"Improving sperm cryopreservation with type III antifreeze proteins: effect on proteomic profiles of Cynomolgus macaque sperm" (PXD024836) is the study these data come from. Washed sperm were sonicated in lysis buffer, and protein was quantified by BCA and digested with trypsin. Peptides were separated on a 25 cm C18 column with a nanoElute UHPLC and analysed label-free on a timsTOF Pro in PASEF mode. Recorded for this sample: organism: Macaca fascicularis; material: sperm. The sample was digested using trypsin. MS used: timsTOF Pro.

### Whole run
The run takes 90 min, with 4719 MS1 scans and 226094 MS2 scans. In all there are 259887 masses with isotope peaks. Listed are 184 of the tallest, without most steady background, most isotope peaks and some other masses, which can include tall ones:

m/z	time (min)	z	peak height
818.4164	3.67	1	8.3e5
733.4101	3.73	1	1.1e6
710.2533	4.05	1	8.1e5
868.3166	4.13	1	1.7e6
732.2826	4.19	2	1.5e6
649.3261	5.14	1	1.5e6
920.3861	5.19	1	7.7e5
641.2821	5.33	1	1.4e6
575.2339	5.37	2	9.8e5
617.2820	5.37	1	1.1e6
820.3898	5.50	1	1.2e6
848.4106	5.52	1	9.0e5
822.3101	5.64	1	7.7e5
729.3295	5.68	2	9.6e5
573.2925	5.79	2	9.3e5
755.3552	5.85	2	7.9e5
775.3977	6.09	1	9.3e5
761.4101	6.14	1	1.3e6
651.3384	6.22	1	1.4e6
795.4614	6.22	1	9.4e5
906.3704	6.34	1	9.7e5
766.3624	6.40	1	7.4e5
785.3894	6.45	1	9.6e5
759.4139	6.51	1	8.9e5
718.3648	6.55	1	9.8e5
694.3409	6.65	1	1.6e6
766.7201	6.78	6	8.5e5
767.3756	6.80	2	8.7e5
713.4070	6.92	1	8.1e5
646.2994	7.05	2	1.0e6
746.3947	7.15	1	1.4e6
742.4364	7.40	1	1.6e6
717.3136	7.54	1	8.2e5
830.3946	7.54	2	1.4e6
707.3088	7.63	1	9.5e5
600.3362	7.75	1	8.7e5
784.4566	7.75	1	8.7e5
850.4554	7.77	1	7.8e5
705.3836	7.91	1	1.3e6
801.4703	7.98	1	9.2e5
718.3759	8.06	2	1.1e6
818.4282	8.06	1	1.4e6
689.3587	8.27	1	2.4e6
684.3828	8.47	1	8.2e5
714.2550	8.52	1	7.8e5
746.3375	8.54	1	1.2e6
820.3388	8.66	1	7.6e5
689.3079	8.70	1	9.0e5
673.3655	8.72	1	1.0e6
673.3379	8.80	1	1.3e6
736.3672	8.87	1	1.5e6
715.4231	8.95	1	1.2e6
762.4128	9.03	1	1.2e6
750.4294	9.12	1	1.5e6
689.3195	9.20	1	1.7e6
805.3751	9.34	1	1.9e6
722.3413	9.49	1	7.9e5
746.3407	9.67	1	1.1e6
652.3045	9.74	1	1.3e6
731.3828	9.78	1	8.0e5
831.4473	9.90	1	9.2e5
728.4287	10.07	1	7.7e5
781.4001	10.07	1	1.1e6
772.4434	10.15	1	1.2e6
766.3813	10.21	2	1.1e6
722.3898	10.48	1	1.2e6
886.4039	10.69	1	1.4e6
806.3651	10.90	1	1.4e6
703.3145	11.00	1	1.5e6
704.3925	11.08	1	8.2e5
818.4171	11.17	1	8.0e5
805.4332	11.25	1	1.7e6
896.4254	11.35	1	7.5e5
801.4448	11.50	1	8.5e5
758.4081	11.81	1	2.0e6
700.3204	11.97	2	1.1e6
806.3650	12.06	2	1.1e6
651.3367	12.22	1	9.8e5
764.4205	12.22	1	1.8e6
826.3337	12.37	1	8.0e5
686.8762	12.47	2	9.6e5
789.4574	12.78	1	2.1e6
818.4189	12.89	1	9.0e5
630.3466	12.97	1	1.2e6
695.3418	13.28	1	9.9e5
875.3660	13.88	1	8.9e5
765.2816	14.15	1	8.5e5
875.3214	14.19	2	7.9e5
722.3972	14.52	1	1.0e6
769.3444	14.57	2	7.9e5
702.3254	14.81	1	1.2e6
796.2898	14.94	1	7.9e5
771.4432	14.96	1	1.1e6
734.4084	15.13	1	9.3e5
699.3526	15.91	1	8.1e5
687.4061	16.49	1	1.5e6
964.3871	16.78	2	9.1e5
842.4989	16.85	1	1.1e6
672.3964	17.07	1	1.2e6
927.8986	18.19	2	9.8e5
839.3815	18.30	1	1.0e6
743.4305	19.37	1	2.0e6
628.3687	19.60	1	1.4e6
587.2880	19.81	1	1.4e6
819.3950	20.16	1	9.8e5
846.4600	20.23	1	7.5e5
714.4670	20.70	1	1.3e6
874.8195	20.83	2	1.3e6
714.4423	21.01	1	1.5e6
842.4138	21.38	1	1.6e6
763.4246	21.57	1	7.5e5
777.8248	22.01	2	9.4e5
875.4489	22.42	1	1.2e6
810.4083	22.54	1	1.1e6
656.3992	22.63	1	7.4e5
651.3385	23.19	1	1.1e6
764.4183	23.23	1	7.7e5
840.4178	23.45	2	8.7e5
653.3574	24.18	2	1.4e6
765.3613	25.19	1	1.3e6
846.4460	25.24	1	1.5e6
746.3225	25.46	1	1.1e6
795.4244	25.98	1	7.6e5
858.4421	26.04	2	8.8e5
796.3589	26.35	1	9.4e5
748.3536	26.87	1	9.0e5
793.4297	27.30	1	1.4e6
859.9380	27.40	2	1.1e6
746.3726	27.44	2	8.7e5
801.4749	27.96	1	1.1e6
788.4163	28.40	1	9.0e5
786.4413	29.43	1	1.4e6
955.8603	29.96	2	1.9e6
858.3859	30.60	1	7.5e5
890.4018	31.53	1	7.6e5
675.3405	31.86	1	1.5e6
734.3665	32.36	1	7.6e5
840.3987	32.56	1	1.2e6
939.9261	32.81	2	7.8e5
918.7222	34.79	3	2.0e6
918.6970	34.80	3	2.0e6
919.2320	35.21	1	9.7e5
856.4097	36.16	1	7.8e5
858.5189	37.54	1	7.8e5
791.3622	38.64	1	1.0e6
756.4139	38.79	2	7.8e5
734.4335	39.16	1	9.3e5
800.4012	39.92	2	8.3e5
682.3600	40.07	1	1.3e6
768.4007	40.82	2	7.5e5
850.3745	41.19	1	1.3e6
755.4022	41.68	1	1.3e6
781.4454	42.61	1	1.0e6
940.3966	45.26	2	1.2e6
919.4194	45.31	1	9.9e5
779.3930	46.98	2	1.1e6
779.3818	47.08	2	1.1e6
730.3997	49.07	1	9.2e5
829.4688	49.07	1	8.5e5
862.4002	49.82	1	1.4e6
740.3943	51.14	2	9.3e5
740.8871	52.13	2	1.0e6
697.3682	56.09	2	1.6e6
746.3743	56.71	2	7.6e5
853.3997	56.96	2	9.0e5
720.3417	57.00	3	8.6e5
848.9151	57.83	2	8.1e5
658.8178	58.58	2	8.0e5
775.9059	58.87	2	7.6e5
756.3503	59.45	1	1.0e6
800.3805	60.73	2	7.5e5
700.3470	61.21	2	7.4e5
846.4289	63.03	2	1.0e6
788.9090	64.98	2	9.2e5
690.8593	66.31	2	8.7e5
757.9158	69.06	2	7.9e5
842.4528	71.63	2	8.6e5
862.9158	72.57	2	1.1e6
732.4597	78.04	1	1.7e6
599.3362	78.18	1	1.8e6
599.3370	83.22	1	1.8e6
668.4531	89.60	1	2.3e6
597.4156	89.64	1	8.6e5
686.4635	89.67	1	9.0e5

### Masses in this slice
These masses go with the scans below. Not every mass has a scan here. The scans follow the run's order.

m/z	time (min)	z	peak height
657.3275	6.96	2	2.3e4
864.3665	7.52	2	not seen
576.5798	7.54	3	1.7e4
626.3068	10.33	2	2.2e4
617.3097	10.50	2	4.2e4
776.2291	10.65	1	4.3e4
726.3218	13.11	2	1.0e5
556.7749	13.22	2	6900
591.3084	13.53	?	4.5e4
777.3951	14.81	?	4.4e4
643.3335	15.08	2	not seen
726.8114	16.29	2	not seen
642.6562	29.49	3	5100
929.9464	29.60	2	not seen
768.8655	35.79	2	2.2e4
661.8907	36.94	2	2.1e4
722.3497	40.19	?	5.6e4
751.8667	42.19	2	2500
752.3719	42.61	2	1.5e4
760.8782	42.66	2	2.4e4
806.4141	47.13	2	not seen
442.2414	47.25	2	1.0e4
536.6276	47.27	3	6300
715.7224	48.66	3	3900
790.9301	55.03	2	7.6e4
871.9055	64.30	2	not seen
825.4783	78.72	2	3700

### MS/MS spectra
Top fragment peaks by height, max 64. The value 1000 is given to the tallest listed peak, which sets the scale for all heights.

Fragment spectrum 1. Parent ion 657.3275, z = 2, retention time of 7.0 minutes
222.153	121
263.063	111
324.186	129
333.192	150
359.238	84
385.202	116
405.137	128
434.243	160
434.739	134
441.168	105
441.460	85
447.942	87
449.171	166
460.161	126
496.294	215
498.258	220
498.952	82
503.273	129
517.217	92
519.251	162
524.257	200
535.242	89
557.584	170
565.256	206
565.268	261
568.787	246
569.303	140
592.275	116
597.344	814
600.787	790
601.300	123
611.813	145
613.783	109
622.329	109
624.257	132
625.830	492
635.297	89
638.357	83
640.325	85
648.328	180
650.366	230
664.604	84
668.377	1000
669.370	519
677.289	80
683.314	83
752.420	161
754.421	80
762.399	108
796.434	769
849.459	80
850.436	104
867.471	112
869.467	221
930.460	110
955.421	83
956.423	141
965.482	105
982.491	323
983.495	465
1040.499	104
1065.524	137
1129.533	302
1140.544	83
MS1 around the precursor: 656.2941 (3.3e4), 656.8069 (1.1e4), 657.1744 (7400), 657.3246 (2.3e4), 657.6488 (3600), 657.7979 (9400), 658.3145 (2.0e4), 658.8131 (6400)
Candidate: LAM[Oxidation]DAQATHLAR
Est. probability: 99%
Ion assignments: 359.24: y3; 405.14: internal AM[Oxidation]DA; 434.24: y8++; 496.29: y4; 565.27: y10++; 568.79: y11-CH4SO++; 592.28: y11-NH3++; 597.34: y5; 600.79: y11++; 648.33: parent-H2O++; 650.37: y6-H2O; 668.38: y6; 796.43: y7; 849.46: y8-H2O; 867.47: y8; 955.42: b9; 982.49: y9; 1129.53: y10

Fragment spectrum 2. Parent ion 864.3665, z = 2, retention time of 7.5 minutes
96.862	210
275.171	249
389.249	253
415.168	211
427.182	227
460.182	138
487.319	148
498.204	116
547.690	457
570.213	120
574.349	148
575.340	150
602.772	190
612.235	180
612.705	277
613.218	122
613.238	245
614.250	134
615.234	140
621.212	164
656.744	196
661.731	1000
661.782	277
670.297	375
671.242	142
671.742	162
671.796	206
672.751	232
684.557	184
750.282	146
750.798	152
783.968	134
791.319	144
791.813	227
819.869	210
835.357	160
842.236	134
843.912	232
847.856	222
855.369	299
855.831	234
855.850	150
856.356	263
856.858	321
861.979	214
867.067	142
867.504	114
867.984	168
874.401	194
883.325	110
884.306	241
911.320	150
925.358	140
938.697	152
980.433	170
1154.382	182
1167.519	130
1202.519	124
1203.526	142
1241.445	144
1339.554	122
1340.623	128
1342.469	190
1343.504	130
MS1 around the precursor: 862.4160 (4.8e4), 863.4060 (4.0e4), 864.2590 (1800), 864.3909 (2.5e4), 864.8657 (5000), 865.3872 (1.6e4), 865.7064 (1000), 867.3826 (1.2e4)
Candidate: DLC[Carbamidomethyl]HSHC[Carbamidomethyl]DESVIQK
Est. probability: 90%
Ion assignments: 275.17: y2; 487.32: y4; 574.35: y5; 613.24: b5; 621.21: b10++; 661.73: b11-H2O++; 661.78: y11-NH3++; 670.30: y11++; 750.28: b6; 791.32: b13++; 855.37: parent-H2O++; 855.85: parent-NH3++; 856.36: parent-NH3++ iso1; 856.86: parent-NH3++ iso2; 1154.38: b9; 1202.52: y10; 1203.53: y10 iso1; 1241.45: b10

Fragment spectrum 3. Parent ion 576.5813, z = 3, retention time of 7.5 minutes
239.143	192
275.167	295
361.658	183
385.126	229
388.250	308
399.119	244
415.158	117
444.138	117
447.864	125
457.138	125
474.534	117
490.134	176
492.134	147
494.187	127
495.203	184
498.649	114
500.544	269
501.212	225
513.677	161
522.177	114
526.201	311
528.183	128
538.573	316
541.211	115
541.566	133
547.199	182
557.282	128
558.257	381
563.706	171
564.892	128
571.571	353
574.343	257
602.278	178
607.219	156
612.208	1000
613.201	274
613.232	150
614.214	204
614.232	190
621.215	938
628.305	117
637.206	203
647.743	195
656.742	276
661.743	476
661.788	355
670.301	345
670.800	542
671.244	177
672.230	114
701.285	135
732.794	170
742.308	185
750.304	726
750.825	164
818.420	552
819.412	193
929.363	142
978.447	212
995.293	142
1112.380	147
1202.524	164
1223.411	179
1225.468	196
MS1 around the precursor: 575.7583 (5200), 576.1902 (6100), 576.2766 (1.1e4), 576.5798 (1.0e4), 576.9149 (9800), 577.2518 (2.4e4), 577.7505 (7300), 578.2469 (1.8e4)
Same neutral mass as scan 2, at another charge and at about the same time. Recurring here: that scan's b5, b10++, y2, y5, y10 and y11++.
Candidate: DLC[Carbamidomethyl]HSHC[Carbamidomethyl]DESVIQK
Est. probability: 99%
Ion assignments: 275.17: y2; 385.13: internal C[Carbamidomethyl]HS; 388.25: y3; 492.13: internal C[Carbamidomethyl]DES; 500.54: y12+++; 526.20: b4; 558.26: y9++; 574.34: y5; 612.21: b10-H2O++; 613.23: b5; 621.22: b10++; 661.74: b11-H2O++; 661.79: y11-NH3++; 670.30: y11++; 670.80: y11++ iso1; 750.30: b6; 818.42: y7; 978.45: y8; 1202.52: y10; 1223.41: b10-H2O

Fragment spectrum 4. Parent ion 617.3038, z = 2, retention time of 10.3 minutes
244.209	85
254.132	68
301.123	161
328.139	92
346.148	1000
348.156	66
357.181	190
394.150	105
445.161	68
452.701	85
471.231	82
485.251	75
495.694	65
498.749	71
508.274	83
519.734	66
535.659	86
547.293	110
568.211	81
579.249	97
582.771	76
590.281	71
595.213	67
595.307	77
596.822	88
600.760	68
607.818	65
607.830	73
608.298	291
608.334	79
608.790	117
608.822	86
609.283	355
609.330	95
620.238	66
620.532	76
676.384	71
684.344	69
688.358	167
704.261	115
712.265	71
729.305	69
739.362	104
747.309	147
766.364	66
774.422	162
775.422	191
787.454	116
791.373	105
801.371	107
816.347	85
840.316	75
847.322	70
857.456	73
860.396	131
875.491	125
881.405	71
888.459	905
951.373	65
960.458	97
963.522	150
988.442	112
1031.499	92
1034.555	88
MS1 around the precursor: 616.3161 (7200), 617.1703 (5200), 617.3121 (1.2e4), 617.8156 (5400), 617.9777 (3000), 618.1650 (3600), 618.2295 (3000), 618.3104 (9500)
Candidate: HPE[Dehydrated]NWTLQAR
Est. probability: 40%
Not ruled out: something else - 60%
Ion assignments: 328.14: b3-H2O; 346.15: b3; 357.18: y3-NH3; 608.30: parent-H2O++; 608.79: parent-NH3++; 729.31: b6-H2O; 747.31: b6; 774.42: y6; 860.40: b7; 888.46: y7; 960.46: a8; 988.44: b8

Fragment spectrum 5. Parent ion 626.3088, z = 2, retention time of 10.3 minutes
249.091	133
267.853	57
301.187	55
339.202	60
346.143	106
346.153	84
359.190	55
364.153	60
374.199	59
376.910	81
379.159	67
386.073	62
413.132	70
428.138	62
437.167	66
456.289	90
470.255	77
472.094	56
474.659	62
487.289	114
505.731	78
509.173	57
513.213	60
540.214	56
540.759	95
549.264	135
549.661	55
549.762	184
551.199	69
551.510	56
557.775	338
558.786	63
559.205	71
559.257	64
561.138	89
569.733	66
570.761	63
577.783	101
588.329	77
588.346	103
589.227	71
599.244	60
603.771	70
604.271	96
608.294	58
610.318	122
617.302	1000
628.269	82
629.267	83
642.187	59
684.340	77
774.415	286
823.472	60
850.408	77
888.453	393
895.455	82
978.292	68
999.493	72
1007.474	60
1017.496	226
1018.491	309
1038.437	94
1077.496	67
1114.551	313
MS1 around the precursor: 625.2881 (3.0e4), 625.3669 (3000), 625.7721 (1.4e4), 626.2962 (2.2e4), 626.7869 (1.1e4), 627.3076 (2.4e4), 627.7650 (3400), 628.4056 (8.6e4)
Candidate: HPENWTLQAR
Est. probability: 99%
Ion assignments: 346.15: b3-H2O; 364.15: b3; 487.29: y4; 549.26: y9-NH3++; 549.76: y9-NH3++ iso1; 557.78: y9++; 588.35: y5; 617.30: parent-H2O++; 774.42: y6; 888.45: y7; 999.49: y8-H2O; 1017.50: y8; 1077.50: b9; 1114.55: y9

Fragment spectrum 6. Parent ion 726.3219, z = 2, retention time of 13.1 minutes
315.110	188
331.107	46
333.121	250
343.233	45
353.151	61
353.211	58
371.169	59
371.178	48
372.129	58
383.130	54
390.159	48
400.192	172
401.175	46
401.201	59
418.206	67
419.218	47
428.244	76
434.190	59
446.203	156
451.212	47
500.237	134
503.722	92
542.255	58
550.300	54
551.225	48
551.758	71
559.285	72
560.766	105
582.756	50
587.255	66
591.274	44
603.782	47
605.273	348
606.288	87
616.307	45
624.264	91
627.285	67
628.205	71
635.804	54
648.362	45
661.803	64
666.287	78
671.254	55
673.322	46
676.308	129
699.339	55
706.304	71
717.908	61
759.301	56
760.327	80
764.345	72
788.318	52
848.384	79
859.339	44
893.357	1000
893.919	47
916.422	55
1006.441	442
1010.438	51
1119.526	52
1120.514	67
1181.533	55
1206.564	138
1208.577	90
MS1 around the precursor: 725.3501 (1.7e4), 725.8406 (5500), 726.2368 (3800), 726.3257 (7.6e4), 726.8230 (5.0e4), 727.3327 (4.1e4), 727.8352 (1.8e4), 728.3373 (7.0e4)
Candidate: MNSLLGC[Carbamidomethyl]APHQHS
Est. probability: 99%
Ion assignments: 315.11: b3-H2O; 333.12: b3; 353.15: y3-H2O; 371.17: y3; 418.21: a4; 428.24: internal NSLL; 446.20: b4; 503.72: y9++; 542.26: b5-NH3; 551.76: y10-NH3++; 559.29: b5; 587.26: y5-H2O; 603.78: y11++; 605.27: y5; 616.31: b6; 676.31: y6; 759.30: b7-NH3; 893.36: y8; 1006.44: y9; 1119.53: y10; 1206.56: y11

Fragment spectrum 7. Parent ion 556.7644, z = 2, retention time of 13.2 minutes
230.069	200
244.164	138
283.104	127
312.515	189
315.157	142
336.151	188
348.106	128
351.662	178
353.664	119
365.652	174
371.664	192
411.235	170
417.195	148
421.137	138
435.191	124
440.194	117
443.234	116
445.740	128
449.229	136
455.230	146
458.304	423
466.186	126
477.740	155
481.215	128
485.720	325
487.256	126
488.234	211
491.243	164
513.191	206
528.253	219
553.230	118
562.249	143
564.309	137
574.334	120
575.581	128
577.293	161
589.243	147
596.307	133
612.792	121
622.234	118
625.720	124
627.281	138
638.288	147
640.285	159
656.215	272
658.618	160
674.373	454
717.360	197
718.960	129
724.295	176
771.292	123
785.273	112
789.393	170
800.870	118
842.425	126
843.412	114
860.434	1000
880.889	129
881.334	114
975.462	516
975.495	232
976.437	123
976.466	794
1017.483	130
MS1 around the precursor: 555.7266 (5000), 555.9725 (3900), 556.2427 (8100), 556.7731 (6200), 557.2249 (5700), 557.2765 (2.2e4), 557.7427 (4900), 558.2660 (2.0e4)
Candidate: HDAN[Deamidated]TDLIGR
Est. probability: 75%
Not ruled out: something else - 25%
Ion assignments: 421.14: b4-H2O; 458.30: y4; 488.23: y9++; 674.37: y6; 789.39: y7; 842.43: y8-H2O; 843.41: y8-NH3; 860.43: y8; 975.46: y9

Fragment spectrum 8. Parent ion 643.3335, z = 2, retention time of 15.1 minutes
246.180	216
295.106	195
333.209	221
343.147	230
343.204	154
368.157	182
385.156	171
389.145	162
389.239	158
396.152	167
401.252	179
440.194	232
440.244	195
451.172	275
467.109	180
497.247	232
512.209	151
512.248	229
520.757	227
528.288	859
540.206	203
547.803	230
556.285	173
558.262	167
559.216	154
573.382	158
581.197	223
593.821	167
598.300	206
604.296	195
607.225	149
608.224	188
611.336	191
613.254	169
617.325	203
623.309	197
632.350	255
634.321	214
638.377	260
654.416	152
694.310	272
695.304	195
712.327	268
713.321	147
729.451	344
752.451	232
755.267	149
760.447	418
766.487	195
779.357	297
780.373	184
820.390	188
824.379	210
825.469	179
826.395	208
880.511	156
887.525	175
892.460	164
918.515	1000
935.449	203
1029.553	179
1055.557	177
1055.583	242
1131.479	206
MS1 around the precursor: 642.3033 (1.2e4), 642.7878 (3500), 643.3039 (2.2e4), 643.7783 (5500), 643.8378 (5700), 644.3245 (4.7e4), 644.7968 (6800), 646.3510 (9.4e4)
Candidate: TEHGTSVLQSVK
Est. probability: 99%
Ion assignments: 246.18: y2; 333.21: y3; 368.16: b3; 512.25: b10-NH3++; 520.76: b10++; 528.29: y10++; 613.25: b6; 634.32: parent-H2O++; 694.31: b7-H2O; 712.33: b7; 760.45: y7; 918.52: y9; 935.45: b9-H2O; 1055.58: y10

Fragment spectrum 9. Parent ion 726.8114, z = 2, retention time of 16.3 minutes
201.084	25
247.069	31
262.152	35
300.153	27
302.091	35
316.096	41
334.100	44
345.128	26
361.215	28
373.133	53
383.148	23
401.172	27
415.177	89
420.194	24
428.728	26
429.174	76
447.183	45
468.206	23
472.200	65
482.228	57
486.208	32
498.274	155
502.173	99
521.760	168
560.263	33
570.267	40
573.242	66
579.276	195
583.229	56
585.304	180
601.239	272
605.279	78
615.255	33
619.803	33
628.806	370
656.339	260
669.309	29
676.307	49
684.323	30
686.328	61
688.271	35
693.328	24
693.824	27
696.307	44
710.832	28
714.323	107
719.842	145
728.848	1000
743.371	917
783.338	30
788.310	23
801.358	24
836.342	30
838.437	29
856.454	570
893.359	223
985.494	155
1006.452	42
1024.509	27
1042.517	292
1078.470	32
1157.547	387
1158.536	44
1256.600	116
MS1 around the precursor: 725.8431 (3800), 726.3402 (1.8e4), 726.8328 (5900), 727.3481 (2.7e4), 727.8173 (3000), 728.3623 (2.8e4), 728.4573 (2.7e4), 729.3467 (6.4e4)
Relative to scan 6, the neutral mass is about 0.98 Da heavier. Recurring here: that scan's y5, y6, y8 and y9. Moved by the same mass: that scan's b3 to 334.10, b4 to 447.18.
Candidate: MN[Deamidated]SLLGC[Carbamidomethyl]APHQHS
Est. probability: 75%
Not ruled out: something else - 25%
Ion assignments: 247.07: b2; 316.10: b3-H2O; 334.10: b3; 429.17: b4-H2O; 447.18: b4; 560.26: y10++; 605.28: y5; 676.31: y6; 836.34: y7; 893.36: y8; 1006.45: y9

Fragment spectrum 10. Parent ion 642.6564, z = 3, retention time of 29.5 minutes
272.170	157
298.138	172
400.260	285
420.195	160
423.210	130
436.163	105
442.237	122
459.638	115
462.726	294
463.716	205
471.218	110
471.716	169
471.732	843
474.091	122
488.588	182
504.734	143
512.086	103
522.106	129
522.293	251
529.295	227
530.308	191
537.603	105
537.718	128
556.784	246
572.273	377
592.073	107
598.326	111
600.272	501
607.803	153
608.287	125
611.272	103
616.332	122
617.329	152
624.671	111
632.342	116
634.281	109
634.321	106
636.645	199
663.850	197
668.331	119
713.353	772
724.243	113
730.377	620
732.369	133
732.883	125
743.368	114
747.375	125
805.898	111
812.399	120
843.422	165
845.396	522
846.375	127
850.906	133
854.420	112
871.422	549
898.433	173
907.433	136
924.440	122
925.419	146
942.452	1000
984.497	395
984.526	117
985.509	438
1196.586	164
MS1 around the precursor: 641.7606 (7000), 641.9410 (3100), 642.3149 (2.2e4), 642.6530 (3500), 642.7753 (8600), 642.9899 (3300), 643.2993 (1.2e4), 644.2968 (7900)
Candidate: IDSFHITGLPDNSEKPR
Est. probability: 99%
Ion assignments: 272.17: y2; 298.14: b3-H2O; 400.26: y3; 423.21: y7++; 462.73: y8-H2O++; 471.73: y8++; 529.30: y4; 556.78: y10++; 598.33: y5-H2O; 600.27: b5; 616.33: y5; 636.65: parent-H2O+++; 663.85: y12++; 713.35: b6; 730.38: y6; 732.37: y13++; 805.90: y14++; 843.42: a8; 845.40: y7; 871.42: b8; 898.43: y16-NH3++; 924.44: y8-H2O; 925.42: y8-NH3; 942.45: y8; 984.53: b9; 1196.59: b11

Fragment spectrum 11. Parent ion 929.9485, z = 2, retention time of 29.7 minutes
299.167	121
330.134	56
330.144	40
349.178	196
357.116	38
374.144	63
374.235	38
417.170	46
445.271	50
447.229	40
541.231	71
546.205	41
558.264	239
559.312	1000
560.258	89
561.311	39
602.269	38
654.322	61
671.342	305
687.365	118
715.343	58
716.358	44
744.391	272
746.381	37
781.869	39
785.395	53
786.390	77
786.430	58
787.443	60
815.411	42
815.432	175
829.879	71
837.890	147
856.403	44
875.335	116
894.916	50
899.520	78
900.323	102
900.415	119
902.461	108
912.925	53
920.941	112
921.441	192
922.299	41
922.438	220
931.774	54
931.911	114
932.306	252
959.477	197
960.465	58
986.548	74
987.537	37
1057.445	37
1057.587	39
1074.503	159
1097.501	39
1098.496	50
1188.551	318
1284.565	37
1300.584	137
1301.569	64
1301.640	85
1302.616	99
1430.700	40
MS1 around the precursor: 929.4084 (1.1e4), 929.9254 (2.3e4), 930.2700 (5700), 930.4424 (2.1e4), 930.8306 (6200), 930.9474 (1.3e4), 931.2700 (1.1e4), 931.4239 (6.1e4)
Candidate: AINMQLNN[Deamidated]GSAGQPISSR
Est. probability: 99%
Ion assignments: 299.17: b3; 349.18: y3; 374.14: internal NMQ; 541.23: b5-NH3; 558.26: b5; 559.31: y5; 654.32: b6-NH3; 671.34: b6; 687.37: y6; 715.34: y14++; 744.39: y7; 785.40: b7; 815.43: y8; 837.89: y16++; 900.42: b8; 902.46: y9; 920.94: parent-H2O++; 921.44: parent-NH3++; 959.48: y10; 1074.50: y11; 1097.50: b11-H2O; 1098.50: b11-NH3; 1188.55: y12; 1300.58: b13; 1301.64: y13

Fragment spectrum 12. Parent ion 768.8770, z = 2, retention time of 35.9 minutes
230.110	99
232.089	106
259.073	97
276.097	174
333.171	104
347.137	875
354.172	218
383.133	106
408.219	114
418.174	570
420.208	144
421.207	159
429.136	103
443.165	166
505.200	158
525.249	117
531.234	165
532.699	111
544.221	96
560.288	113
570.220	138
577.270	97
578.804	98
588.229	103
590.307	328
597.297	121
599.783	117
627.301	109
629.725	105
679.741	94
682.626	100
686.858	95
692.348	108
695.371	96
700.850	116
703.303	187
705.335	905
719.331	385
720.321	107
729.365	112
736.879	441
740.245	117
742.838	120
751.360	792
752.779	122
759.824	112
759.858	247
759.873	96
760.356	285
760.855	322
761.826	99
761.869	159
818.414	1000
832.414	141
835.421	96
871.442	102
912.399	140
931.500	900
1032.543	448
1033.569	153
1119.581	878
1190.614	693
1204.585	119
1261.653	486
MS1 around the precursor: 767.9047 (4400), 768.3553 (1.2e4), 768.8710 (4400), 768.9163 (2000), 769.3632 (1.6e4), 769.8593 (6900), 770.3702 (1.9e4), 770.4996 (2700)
Candidate: M[Oxidation]QAASTLIDGLSGEK
Est. probability: 99%
Ion assignments: 230.11: internal AAS; 259.07: b2-NH3; 276.10: b2; 333.17: y3; 347.14: b3; 354.17: b4-CH4SO; 418.17: b4; 420.21: y4; 505.20: b5; 560.29: y11++; 588.23: b6-H2O; 590.31: y6; 686.86: y14-NH3++; 695.37: y14++; 705.34: y7; 719.33: b7; 736.88: parent-CH4SO++; 759.87: parent-H2O++; 760.36: parent-NH3++; 760.86: parent-NH3++ iso1; 818.41: y8; 832.41: b8; 931.50: y9; 1032.54: y10; 1119.58: y11; 1190.61: y12; 1204.59: b12; 1261.65: y13

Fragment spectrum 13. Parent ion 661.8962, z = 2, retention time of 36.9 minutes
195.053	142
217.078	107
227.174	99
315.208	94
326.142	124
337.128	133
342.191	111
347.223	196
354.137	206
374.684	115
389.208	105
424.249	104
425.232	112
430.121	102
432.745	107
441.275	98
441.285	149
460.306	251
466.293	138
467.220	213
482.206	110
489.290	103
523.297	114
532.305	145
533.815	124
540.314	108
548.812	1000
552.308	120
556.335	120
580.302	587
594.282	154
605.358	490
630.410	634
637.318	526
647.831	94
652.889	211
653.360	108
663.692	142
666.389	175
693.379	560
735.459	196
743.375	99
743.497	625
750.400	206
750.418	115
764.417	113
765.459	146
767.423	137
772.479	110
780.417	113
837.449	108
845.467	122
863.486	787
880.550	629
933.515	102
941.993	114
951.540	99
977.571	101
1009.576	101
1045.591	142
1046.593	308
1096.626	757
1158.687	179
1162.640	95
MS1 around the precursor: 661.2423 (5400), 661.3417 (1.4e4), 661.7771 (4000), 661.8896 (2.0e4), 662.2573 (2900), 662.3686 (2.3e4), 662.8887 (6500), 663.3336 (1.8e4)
Candidate: IISEHLAVISIK
Est. probability: 99%
Ion assignments: 217.08: internal SE; 227.17: b2; 347.22: y3; 354.14: internal SEH; 425.23: b4-H2O; 460.31: y4; 467.22: internal ISEH; 523.30: b10-H2O++; 532.31: b10++; 540.31: y10-NH3++; 548.81: y10++; 552.31: a5; 580.30: b5; 605.36: y11++; 630.41: y6; 652.89: parent-H2O++; 693.38: b6; 743.50: y7; 764.42: b7; 845.47: b8-H2O; 863.49: b8; 880.55: y8; 1009.58: y9; 1045.59: b10-H2O; 1096.63: y10; 1158.69: b11-H2O

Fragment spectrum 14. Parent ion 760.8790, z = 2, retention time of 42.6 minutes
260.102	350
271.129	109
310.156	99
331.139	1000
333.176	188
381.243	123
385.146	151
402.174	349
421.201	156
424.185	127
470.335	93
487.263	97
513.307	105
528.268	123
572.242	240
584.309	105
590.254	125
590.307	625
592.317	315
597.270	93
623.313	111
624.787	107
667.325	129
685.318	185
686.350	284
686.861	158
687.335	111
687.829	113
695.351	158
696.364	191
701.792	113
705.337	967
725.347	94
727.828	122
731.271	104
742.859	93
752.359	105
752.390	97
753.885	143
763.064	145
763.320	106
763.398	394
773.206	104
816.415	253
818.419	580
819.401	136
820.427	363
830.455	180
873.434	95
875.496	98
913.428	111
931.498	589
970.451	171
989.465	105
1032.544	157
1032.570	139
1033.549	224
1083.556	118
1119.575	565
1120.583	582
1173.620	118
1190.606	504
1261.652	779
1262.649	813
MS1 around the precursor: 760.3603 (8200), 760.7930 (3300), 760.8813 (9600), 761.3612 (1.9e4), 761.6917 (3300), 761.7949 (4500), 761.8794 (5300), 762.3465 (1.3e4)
Compared with scan 12, this peptide measures about 16.00 Da lighter. Recurring here: that scan's y3, y6, y7, y8, y9, y11, y12 and y13. Moved by the same mass: scan 12's b2 to 260.10, b3 to 331.14, b4 to 402.17, b8 to 816.42.
Candidate: MQAASTLIDGLSGEK
Est. probability: 99%
Ion assignments: 260.10: b2; 331.14: b3; 333.18: y3; 385.15: b4-NH3; 402.17: b4; 572.24: b6-H2O; 590.25: b6; 590.31: y6; 685.32: b7-H2O; 686.35: y14-H2O++; 686.86: y14-NH3++; 687.34: y7-H2O; 695.35: y14++; 705.34: y7; 752.36: parent-NH3++; 816.42: b8; 818.42: y8; 913.43: b9-H2O; 931.50: y9; 970.45: b10-H2O; 1032.57: y10; 1083.56: b11-H2O; 1119.58: y11; 1120.58: y11 iso1; 1190.61: y12; 1261.65: y13; 1262.65: y13 iso1

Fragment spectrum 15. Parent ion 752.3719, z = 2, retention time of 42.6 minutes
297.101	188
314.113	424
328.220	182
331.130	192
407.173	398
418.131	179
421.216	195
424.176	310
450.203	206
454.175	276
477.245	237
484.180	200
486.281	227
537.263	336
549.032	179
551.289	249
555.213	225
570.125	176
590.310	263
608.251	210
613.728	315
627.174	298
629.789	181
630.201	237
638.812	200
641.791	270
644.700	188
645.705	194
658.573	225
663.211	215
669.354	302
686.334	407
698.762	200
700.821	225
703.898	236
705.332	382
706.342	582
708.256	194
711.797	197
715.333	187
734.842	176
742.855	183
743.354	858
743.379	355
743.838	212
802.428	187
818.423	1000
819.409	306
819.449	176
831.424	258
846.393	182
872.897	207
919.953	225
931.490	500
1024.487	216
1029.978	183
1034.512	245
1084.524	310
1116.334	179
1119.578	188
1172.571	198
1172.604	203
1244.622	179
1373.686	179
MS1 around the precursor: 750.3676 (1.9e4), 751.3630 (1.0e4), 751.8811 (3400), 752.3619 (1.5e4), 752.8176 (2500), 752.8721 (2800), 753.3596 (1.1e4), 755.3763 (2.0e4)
Candidate: MQ[Ammonia-loss]AASTLIDGLSGEK
Est. probability: 30%
Not ruled out: something else - 70%
Ion assignments: 314.11: b3; 328.22: internal TLI; 454.18: b5-H2O; 551.29: y11-H2O++; 555.21: b6-H2O; 590.31: y6; 705.33: y7; 743.35: parent-H2O++; 743.84: parent-NH3++; 818.42: y8; 931.49: y9; 1084.52: b11; 1119.58: y11; 1172.60: y12-H2O; 1244.62: y13-NH3

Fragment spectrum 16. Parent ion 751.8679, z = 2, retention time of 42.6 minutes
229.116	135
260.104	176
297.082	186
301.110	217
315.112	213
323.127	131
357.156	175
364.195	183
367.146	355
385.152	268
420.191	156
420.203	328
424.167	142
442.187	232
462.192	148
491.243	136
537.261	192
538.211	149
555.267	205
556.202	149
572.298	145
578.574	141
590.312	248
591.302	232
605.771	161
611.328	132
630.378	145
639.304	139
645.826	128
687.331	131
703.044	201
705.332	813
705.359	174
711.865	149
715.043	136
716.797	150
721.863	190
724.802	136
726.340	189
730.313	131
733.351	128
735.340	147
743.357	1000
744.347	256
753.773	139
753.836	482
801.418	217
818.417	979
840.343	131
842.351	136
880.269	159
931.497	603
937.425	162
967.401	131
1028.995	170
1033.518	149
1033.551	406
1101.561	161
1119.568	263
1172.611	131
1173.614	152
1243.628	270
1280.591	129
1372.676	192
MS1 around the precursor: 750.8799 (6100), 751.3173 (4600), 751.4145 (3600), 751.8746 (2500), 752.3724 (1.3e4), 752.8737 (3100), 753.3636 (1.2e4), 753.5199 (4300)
Compared with scan 14, this peptide measures about 18.02 Da lighter. Shared peaks include scan 14's b2, y6, y7, y8 and y9. Moved by the same mass: scan 14's y11 to 1101.56, y13 to 1243.63.
Candidate: MQAAST[Dehydrated]LIDGLSGEK
Est. probability: 50%
Not ruled out: MQAAS[Dehydrated]TLIDGLSGEK - 35%; something else - 15%
The peaks do not settle the modification site.
Ion assignments for the first candidate: 260.10: b2; 385.15: b4-NH3; 420.20: y4; 572.30: y6-H2O; 590.31: y6; 687.33: y7-H2O; 705.33: y7; 743.36: parent-NH3++; 818.42: y8; 931.50: y9; 1101.56: y11; 1172.61: y12; 1173.61: y12 iso1; 1243.63: y13

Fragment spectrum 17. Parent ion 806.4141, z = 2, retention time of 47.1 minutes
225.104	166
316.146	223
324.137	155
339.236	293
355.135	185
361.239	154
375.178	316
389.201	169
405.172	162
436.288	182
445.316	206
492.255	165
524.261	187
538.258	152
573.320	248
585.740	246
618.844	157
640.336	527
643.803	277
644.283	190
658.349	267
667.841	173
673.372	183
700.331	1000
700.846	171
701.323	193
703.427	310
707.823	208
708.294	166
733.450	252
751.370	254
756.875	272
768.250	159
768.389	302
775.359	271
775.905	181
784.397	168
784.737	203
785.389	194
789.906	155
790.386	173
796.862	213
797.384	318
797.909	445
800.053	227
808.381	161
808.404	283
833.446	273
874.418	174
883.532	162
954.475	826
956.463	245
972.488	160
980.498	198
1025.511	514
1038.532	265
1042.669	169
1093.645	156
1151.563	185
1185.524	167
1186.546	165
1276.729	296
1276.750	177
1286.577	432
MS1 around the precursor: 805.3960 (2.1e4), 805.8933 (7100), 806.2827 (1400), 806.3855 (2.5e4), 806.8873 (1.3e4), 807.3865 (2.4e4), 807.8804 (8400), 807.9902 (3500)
Candidate: VLITC[Carbamidomethyl]AWQNEIHK
Est. probability: 99%
Ion assignments: 640.34: y5; 643.80: y10++; 658.35: b6; 700.33: y11++; 751.37: y6-NH3; 756.88: y12++; 768.39: y6; 797.91: parent-NH3++; 954.48: y7; 972.49: b8; 1025.51: y8; 1185.52: y9; 1286.58: y10

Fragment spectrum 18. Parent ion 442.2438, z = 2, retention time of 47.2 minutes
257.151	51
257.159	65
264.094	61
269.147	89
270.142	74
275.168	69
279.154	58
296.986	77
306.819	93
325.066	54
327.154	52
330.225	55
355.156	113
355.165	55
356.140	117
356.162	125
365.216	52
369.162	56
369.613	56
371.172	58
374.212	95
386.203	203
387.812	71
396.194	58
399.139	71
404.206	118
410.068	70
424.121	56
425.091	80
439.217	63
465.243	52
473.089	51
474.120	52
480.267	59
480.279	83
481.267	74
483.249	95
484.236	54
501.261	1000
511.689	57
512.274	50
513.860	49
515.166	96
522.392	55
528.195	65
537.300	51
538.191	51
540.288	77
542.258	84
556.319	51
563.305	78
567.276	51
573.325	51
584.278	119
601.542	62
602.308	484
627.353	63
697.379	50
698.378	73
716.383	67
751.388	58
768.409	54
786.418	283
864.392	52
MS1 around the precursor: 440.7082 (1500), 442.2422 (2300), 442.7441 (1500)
Candidate: PALTPEQK
Est. probability: 98%
Ion assignments: 257.16: y2-H2O; 275.17: y2; 355.16: internal PEQ; 365.22: b4-H2O; 386.20: y3-H2O; 404.21: y3; 480.28: b5; 483.25: y4-H2O; 484.24: y4-NH3; 501.26: y4; 602.31: y5; 697.38: y6-H2O; 768.41: y7-H2O; 786.42: y7

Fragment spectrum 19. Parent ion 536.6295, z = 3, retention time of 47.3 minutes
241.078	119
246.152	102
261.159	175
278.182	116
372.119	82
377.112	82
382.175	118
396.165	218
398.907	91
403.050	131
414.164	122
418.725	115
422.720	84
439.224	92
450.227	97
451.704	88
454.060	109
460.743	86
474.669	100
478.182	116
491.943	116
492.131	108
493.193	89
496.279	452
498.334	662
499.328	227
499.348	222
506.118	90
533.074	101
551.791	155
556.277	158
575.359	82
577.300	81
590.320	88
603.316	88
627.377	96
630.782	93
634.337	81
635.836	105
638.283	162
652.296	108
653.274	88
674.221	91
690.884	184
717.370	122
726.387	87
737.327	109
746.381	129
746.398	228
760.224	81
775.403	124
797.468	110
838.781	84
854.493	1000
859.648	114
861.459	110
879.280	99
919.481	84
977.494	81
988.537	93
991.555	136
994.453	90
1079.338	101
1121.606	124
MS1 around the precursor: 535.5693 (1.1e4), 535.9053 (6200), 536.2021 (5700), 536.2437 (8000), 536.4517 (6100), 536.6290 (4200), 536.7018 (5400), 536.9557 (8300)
Candidate: VQIFEHGGLEPLIR
Est. probability: 90%
Ion assignments: 496.28: y9++; 498.33: y4; 551.79: y10-H2O++; 627.38: y5; 634.34: y11++; 690.88: y12++; 746.40: y13-NH3++; 797.47: y7; 854.49: y8; 991.56: y9

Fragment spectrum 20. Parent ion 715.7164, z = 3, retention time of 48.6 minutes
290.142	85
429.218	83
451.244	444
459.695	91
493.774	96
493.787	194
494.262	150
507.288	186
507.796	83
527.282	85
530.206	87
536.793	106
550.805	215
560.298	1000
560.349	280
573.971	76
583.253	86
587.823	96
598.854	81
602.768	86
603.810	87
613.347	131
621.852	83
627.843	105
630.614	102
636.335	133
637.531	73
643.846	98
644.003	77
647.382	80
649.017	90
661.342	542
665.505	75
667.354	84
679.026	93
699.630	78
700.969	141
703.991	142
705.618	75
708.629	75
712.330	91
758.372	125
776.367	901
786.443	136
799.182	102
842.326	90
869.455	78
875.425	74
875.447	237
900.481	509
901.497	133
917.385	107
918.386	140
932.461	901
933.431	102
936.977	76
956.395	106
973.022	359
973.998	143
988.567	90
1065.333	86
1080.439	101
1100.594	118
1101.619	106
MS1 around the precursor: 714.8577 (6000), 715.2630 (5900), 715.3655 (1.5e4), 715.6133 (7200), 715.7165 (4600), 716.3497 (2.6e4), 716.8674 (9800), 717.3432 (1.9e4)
Candidate: LSPIVHLPENIGVDTPTQSK
Est. probability: 90%
Ion assignments: 429.22: y8-H2O++; 493.79: b9++; 550.81: b10++; 560.30: y5; 560.35: internal PIVHL; 647.38: b6; 649.02: y18+++; 661.34: y6; 758.37: y7-H2O; 776.37: y7; 875.45: y8; 932.46: y9; 973.02: y18++; 1100.59: b10

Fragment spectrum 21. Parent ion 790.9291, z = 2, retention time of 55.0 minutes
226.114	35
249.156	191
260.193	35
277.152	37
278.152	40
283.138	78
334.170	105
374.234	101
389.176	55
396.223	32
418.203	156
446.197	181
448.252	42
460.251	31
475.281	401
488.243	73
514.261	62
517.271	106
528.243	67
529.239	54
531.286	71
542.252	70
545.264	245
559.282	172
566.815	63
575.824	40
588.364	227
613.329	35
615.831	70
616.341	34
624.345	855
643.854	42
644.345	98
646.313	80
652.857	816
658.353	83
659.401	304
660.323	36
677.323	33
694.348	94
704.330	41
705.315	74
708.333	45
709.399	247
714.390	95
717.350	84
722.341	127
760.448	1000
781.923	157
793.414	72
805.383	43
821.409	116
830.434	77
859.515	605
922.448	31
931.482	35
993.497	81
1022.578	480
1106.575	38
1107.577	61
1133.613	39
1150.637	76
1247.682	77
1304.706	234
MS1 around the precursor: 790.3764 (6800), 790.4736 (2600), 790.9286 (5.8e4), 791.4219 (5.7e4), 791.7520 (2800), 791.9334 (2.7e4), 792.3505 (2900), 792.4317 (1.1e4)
Candidate: YLGPQYVTAITNLK
Est. probability: 99%
Ion assignments: 249.16: a2; 260.19: y2; 277.15: b2; 283.14: internal GPQ; 334.17: b3; 374.23: y3; 389.18: internal PQY; 446.20: internal GPQY; 475.28: y4; 488.24: internal PQYV; 531.29: a5; 542.25: b5-NH3; 559.28: b5; 566.82: y10-H2O++; 575.82: y10++; 588.36: y5; 615.83: y11-NH3++; 624.35: y11++; 643.85: y12-H2O++; 644.35: y12-NH3++; 652.86: y12++; 659.40: y6; 660.32: internal PQYVTA; 694.35: a6; 704.33: b6-H2O; 705.32: b6-NH3; 709.40: y13++; 722.34: b6; 760.45: y7; 781.92: parent-H2O++; 793.41: a7; 821.41: b7; 859.52: y8; 922.45: b8; 993.50: b9; 1022.58: y9; 1106.58: b10; 1133.61: y10-NH3; 1150.64: y10; 1247.68: y11; 1304.71: y12

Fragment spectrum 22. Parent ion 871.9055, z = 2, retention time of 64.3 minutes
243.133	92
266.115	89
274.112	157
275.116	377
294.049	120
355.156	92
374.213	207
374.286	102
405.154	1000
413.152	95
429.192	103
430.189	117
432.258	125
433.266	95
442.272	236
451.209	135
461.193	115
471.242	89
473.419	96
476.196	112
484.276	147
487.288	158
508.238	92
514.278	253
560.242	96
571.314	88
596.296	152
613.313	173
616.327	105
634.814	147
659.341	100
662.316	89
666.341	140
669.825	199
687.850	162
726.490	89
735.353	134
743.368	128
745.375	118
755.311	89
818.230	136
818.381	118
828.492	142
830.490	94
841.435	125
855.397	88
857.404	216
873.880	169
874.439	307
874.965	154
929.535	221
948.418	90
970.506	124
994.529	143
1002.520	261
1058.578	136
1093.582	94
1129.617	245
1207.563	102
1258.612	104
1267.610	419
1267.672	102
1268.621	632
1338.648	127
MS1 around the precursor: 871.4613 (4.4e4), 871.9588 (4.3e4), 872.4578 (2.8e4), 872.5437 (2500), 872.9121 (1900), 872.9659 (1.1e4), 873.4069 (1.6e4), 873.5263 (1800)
Candidate: SWMAPEALNFSFSQK
Est. probability: 99%
Ion assignments: 274.11: b2; 405.15: b3; 476.20: b4; 596.30: y5; 669.83: y12++; 735.35: y13++; 743.37: y6; 755.31: b7-H2O; 857.40: y7; 970.51: y8; 1267.61: y11; 1268.62: y11 iso1; 1338.65: y12

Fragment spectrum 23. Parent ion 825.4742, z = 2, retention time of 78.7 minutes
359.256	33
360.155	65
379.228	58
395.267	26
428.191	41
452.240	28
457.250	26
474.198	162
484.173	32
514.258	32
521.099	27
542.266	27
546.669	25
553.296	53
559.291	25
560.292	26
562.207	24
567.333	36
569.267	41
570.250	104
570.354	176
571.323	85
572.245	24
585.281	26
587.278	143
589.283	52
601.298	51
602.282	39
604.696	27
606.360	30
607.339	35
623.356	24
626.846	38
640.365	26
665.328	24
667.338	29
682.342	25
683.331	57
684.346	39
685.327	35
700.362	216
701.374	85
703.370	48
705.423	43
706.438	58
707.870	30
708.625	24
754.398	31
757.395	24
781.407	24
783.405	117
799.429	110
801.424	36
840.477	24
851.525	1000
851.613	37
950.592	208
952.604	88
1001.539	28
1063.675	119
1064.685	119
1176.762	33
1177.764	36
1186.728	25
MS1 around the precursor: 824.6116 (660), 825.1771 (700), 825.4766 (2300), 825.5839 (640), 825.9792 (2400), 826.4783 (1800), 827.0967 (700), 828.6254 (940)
Candidate: EVMNLLVPALPNLVK
Est. probability: 90%
Ion assignments: 360.16: b3; 379.23: internal PALP; 474.20: b4; 569.27: b5-H2O; 570.25: b5-NH3; 570.35: y5; 587.28: b5; 683.33: b6-NH3; 700.36: b6; 799.43: b7; 851.53: y8; 950.59: y9; 1063.68: y10; 1064.69: y10 iso1; 1176.76: y11; 1177.76: y11 iso1

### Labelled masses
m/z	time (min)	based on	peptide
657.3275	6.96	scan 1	LAM[Oxidation]DAQATHLAR
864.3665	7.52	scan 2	DLC[Carbamidomethyl]HSHC[Carbamidomethyl]DESVIQK
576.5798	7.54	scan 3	DLC[Carbamidomethyl]HSHC[Carbamidomethyl]DESVIQK
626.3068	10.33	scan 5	HPENWTLQAR
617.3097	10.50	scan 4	HPE[Dehydrated]NWTLQAR (only a guess)
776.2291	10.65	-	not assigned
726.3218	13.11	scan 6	MNSLLGC[Carbamidomethyl]APHQHS
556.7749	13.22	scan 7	HDAN[Deamidated]TDLIGR (uncertain)
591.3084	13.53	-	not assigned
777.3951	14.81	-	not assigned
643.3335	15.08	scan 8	TEHGTSVLQSVK
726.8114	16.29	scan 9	MN[Deamidated]SLLGC[Carbamidomethyl]APHQHS (uncertain)
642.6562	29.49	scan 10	IDSFHITGLPDNSEKPR
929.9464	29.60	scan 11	AINMQLNN[Deamidated]GSAGQPISSR
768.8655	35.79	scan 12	M[Oxidation]QAASTLIDGLSGEK
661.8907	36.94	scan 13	IISEHLAVISIK
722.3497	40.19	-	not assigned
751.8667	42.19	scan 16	MQAAST[Dehydrated]LIDGLSGEK (site uncertain)
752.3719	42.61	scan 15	MQ[Ammonia-loss]AASTLIDGLSGEK (only a guess)
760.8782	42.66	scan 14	MQAASTLIDGLSGEK
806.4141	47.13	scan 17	VLITC[Carbamidomethyl]AWQNEIHK
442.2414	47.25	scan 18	PALTPEQK
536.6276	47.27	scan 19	VQIFEHGGLEPLIR
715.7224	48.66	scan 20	LSPIVHLPENIGVDTPTQSK
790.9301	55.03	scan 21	YLGPQYVTAITNLK
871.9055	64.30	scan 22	SWMAPEALNFSFSQK
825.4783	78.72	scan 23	EVMNLLVPALPNLVK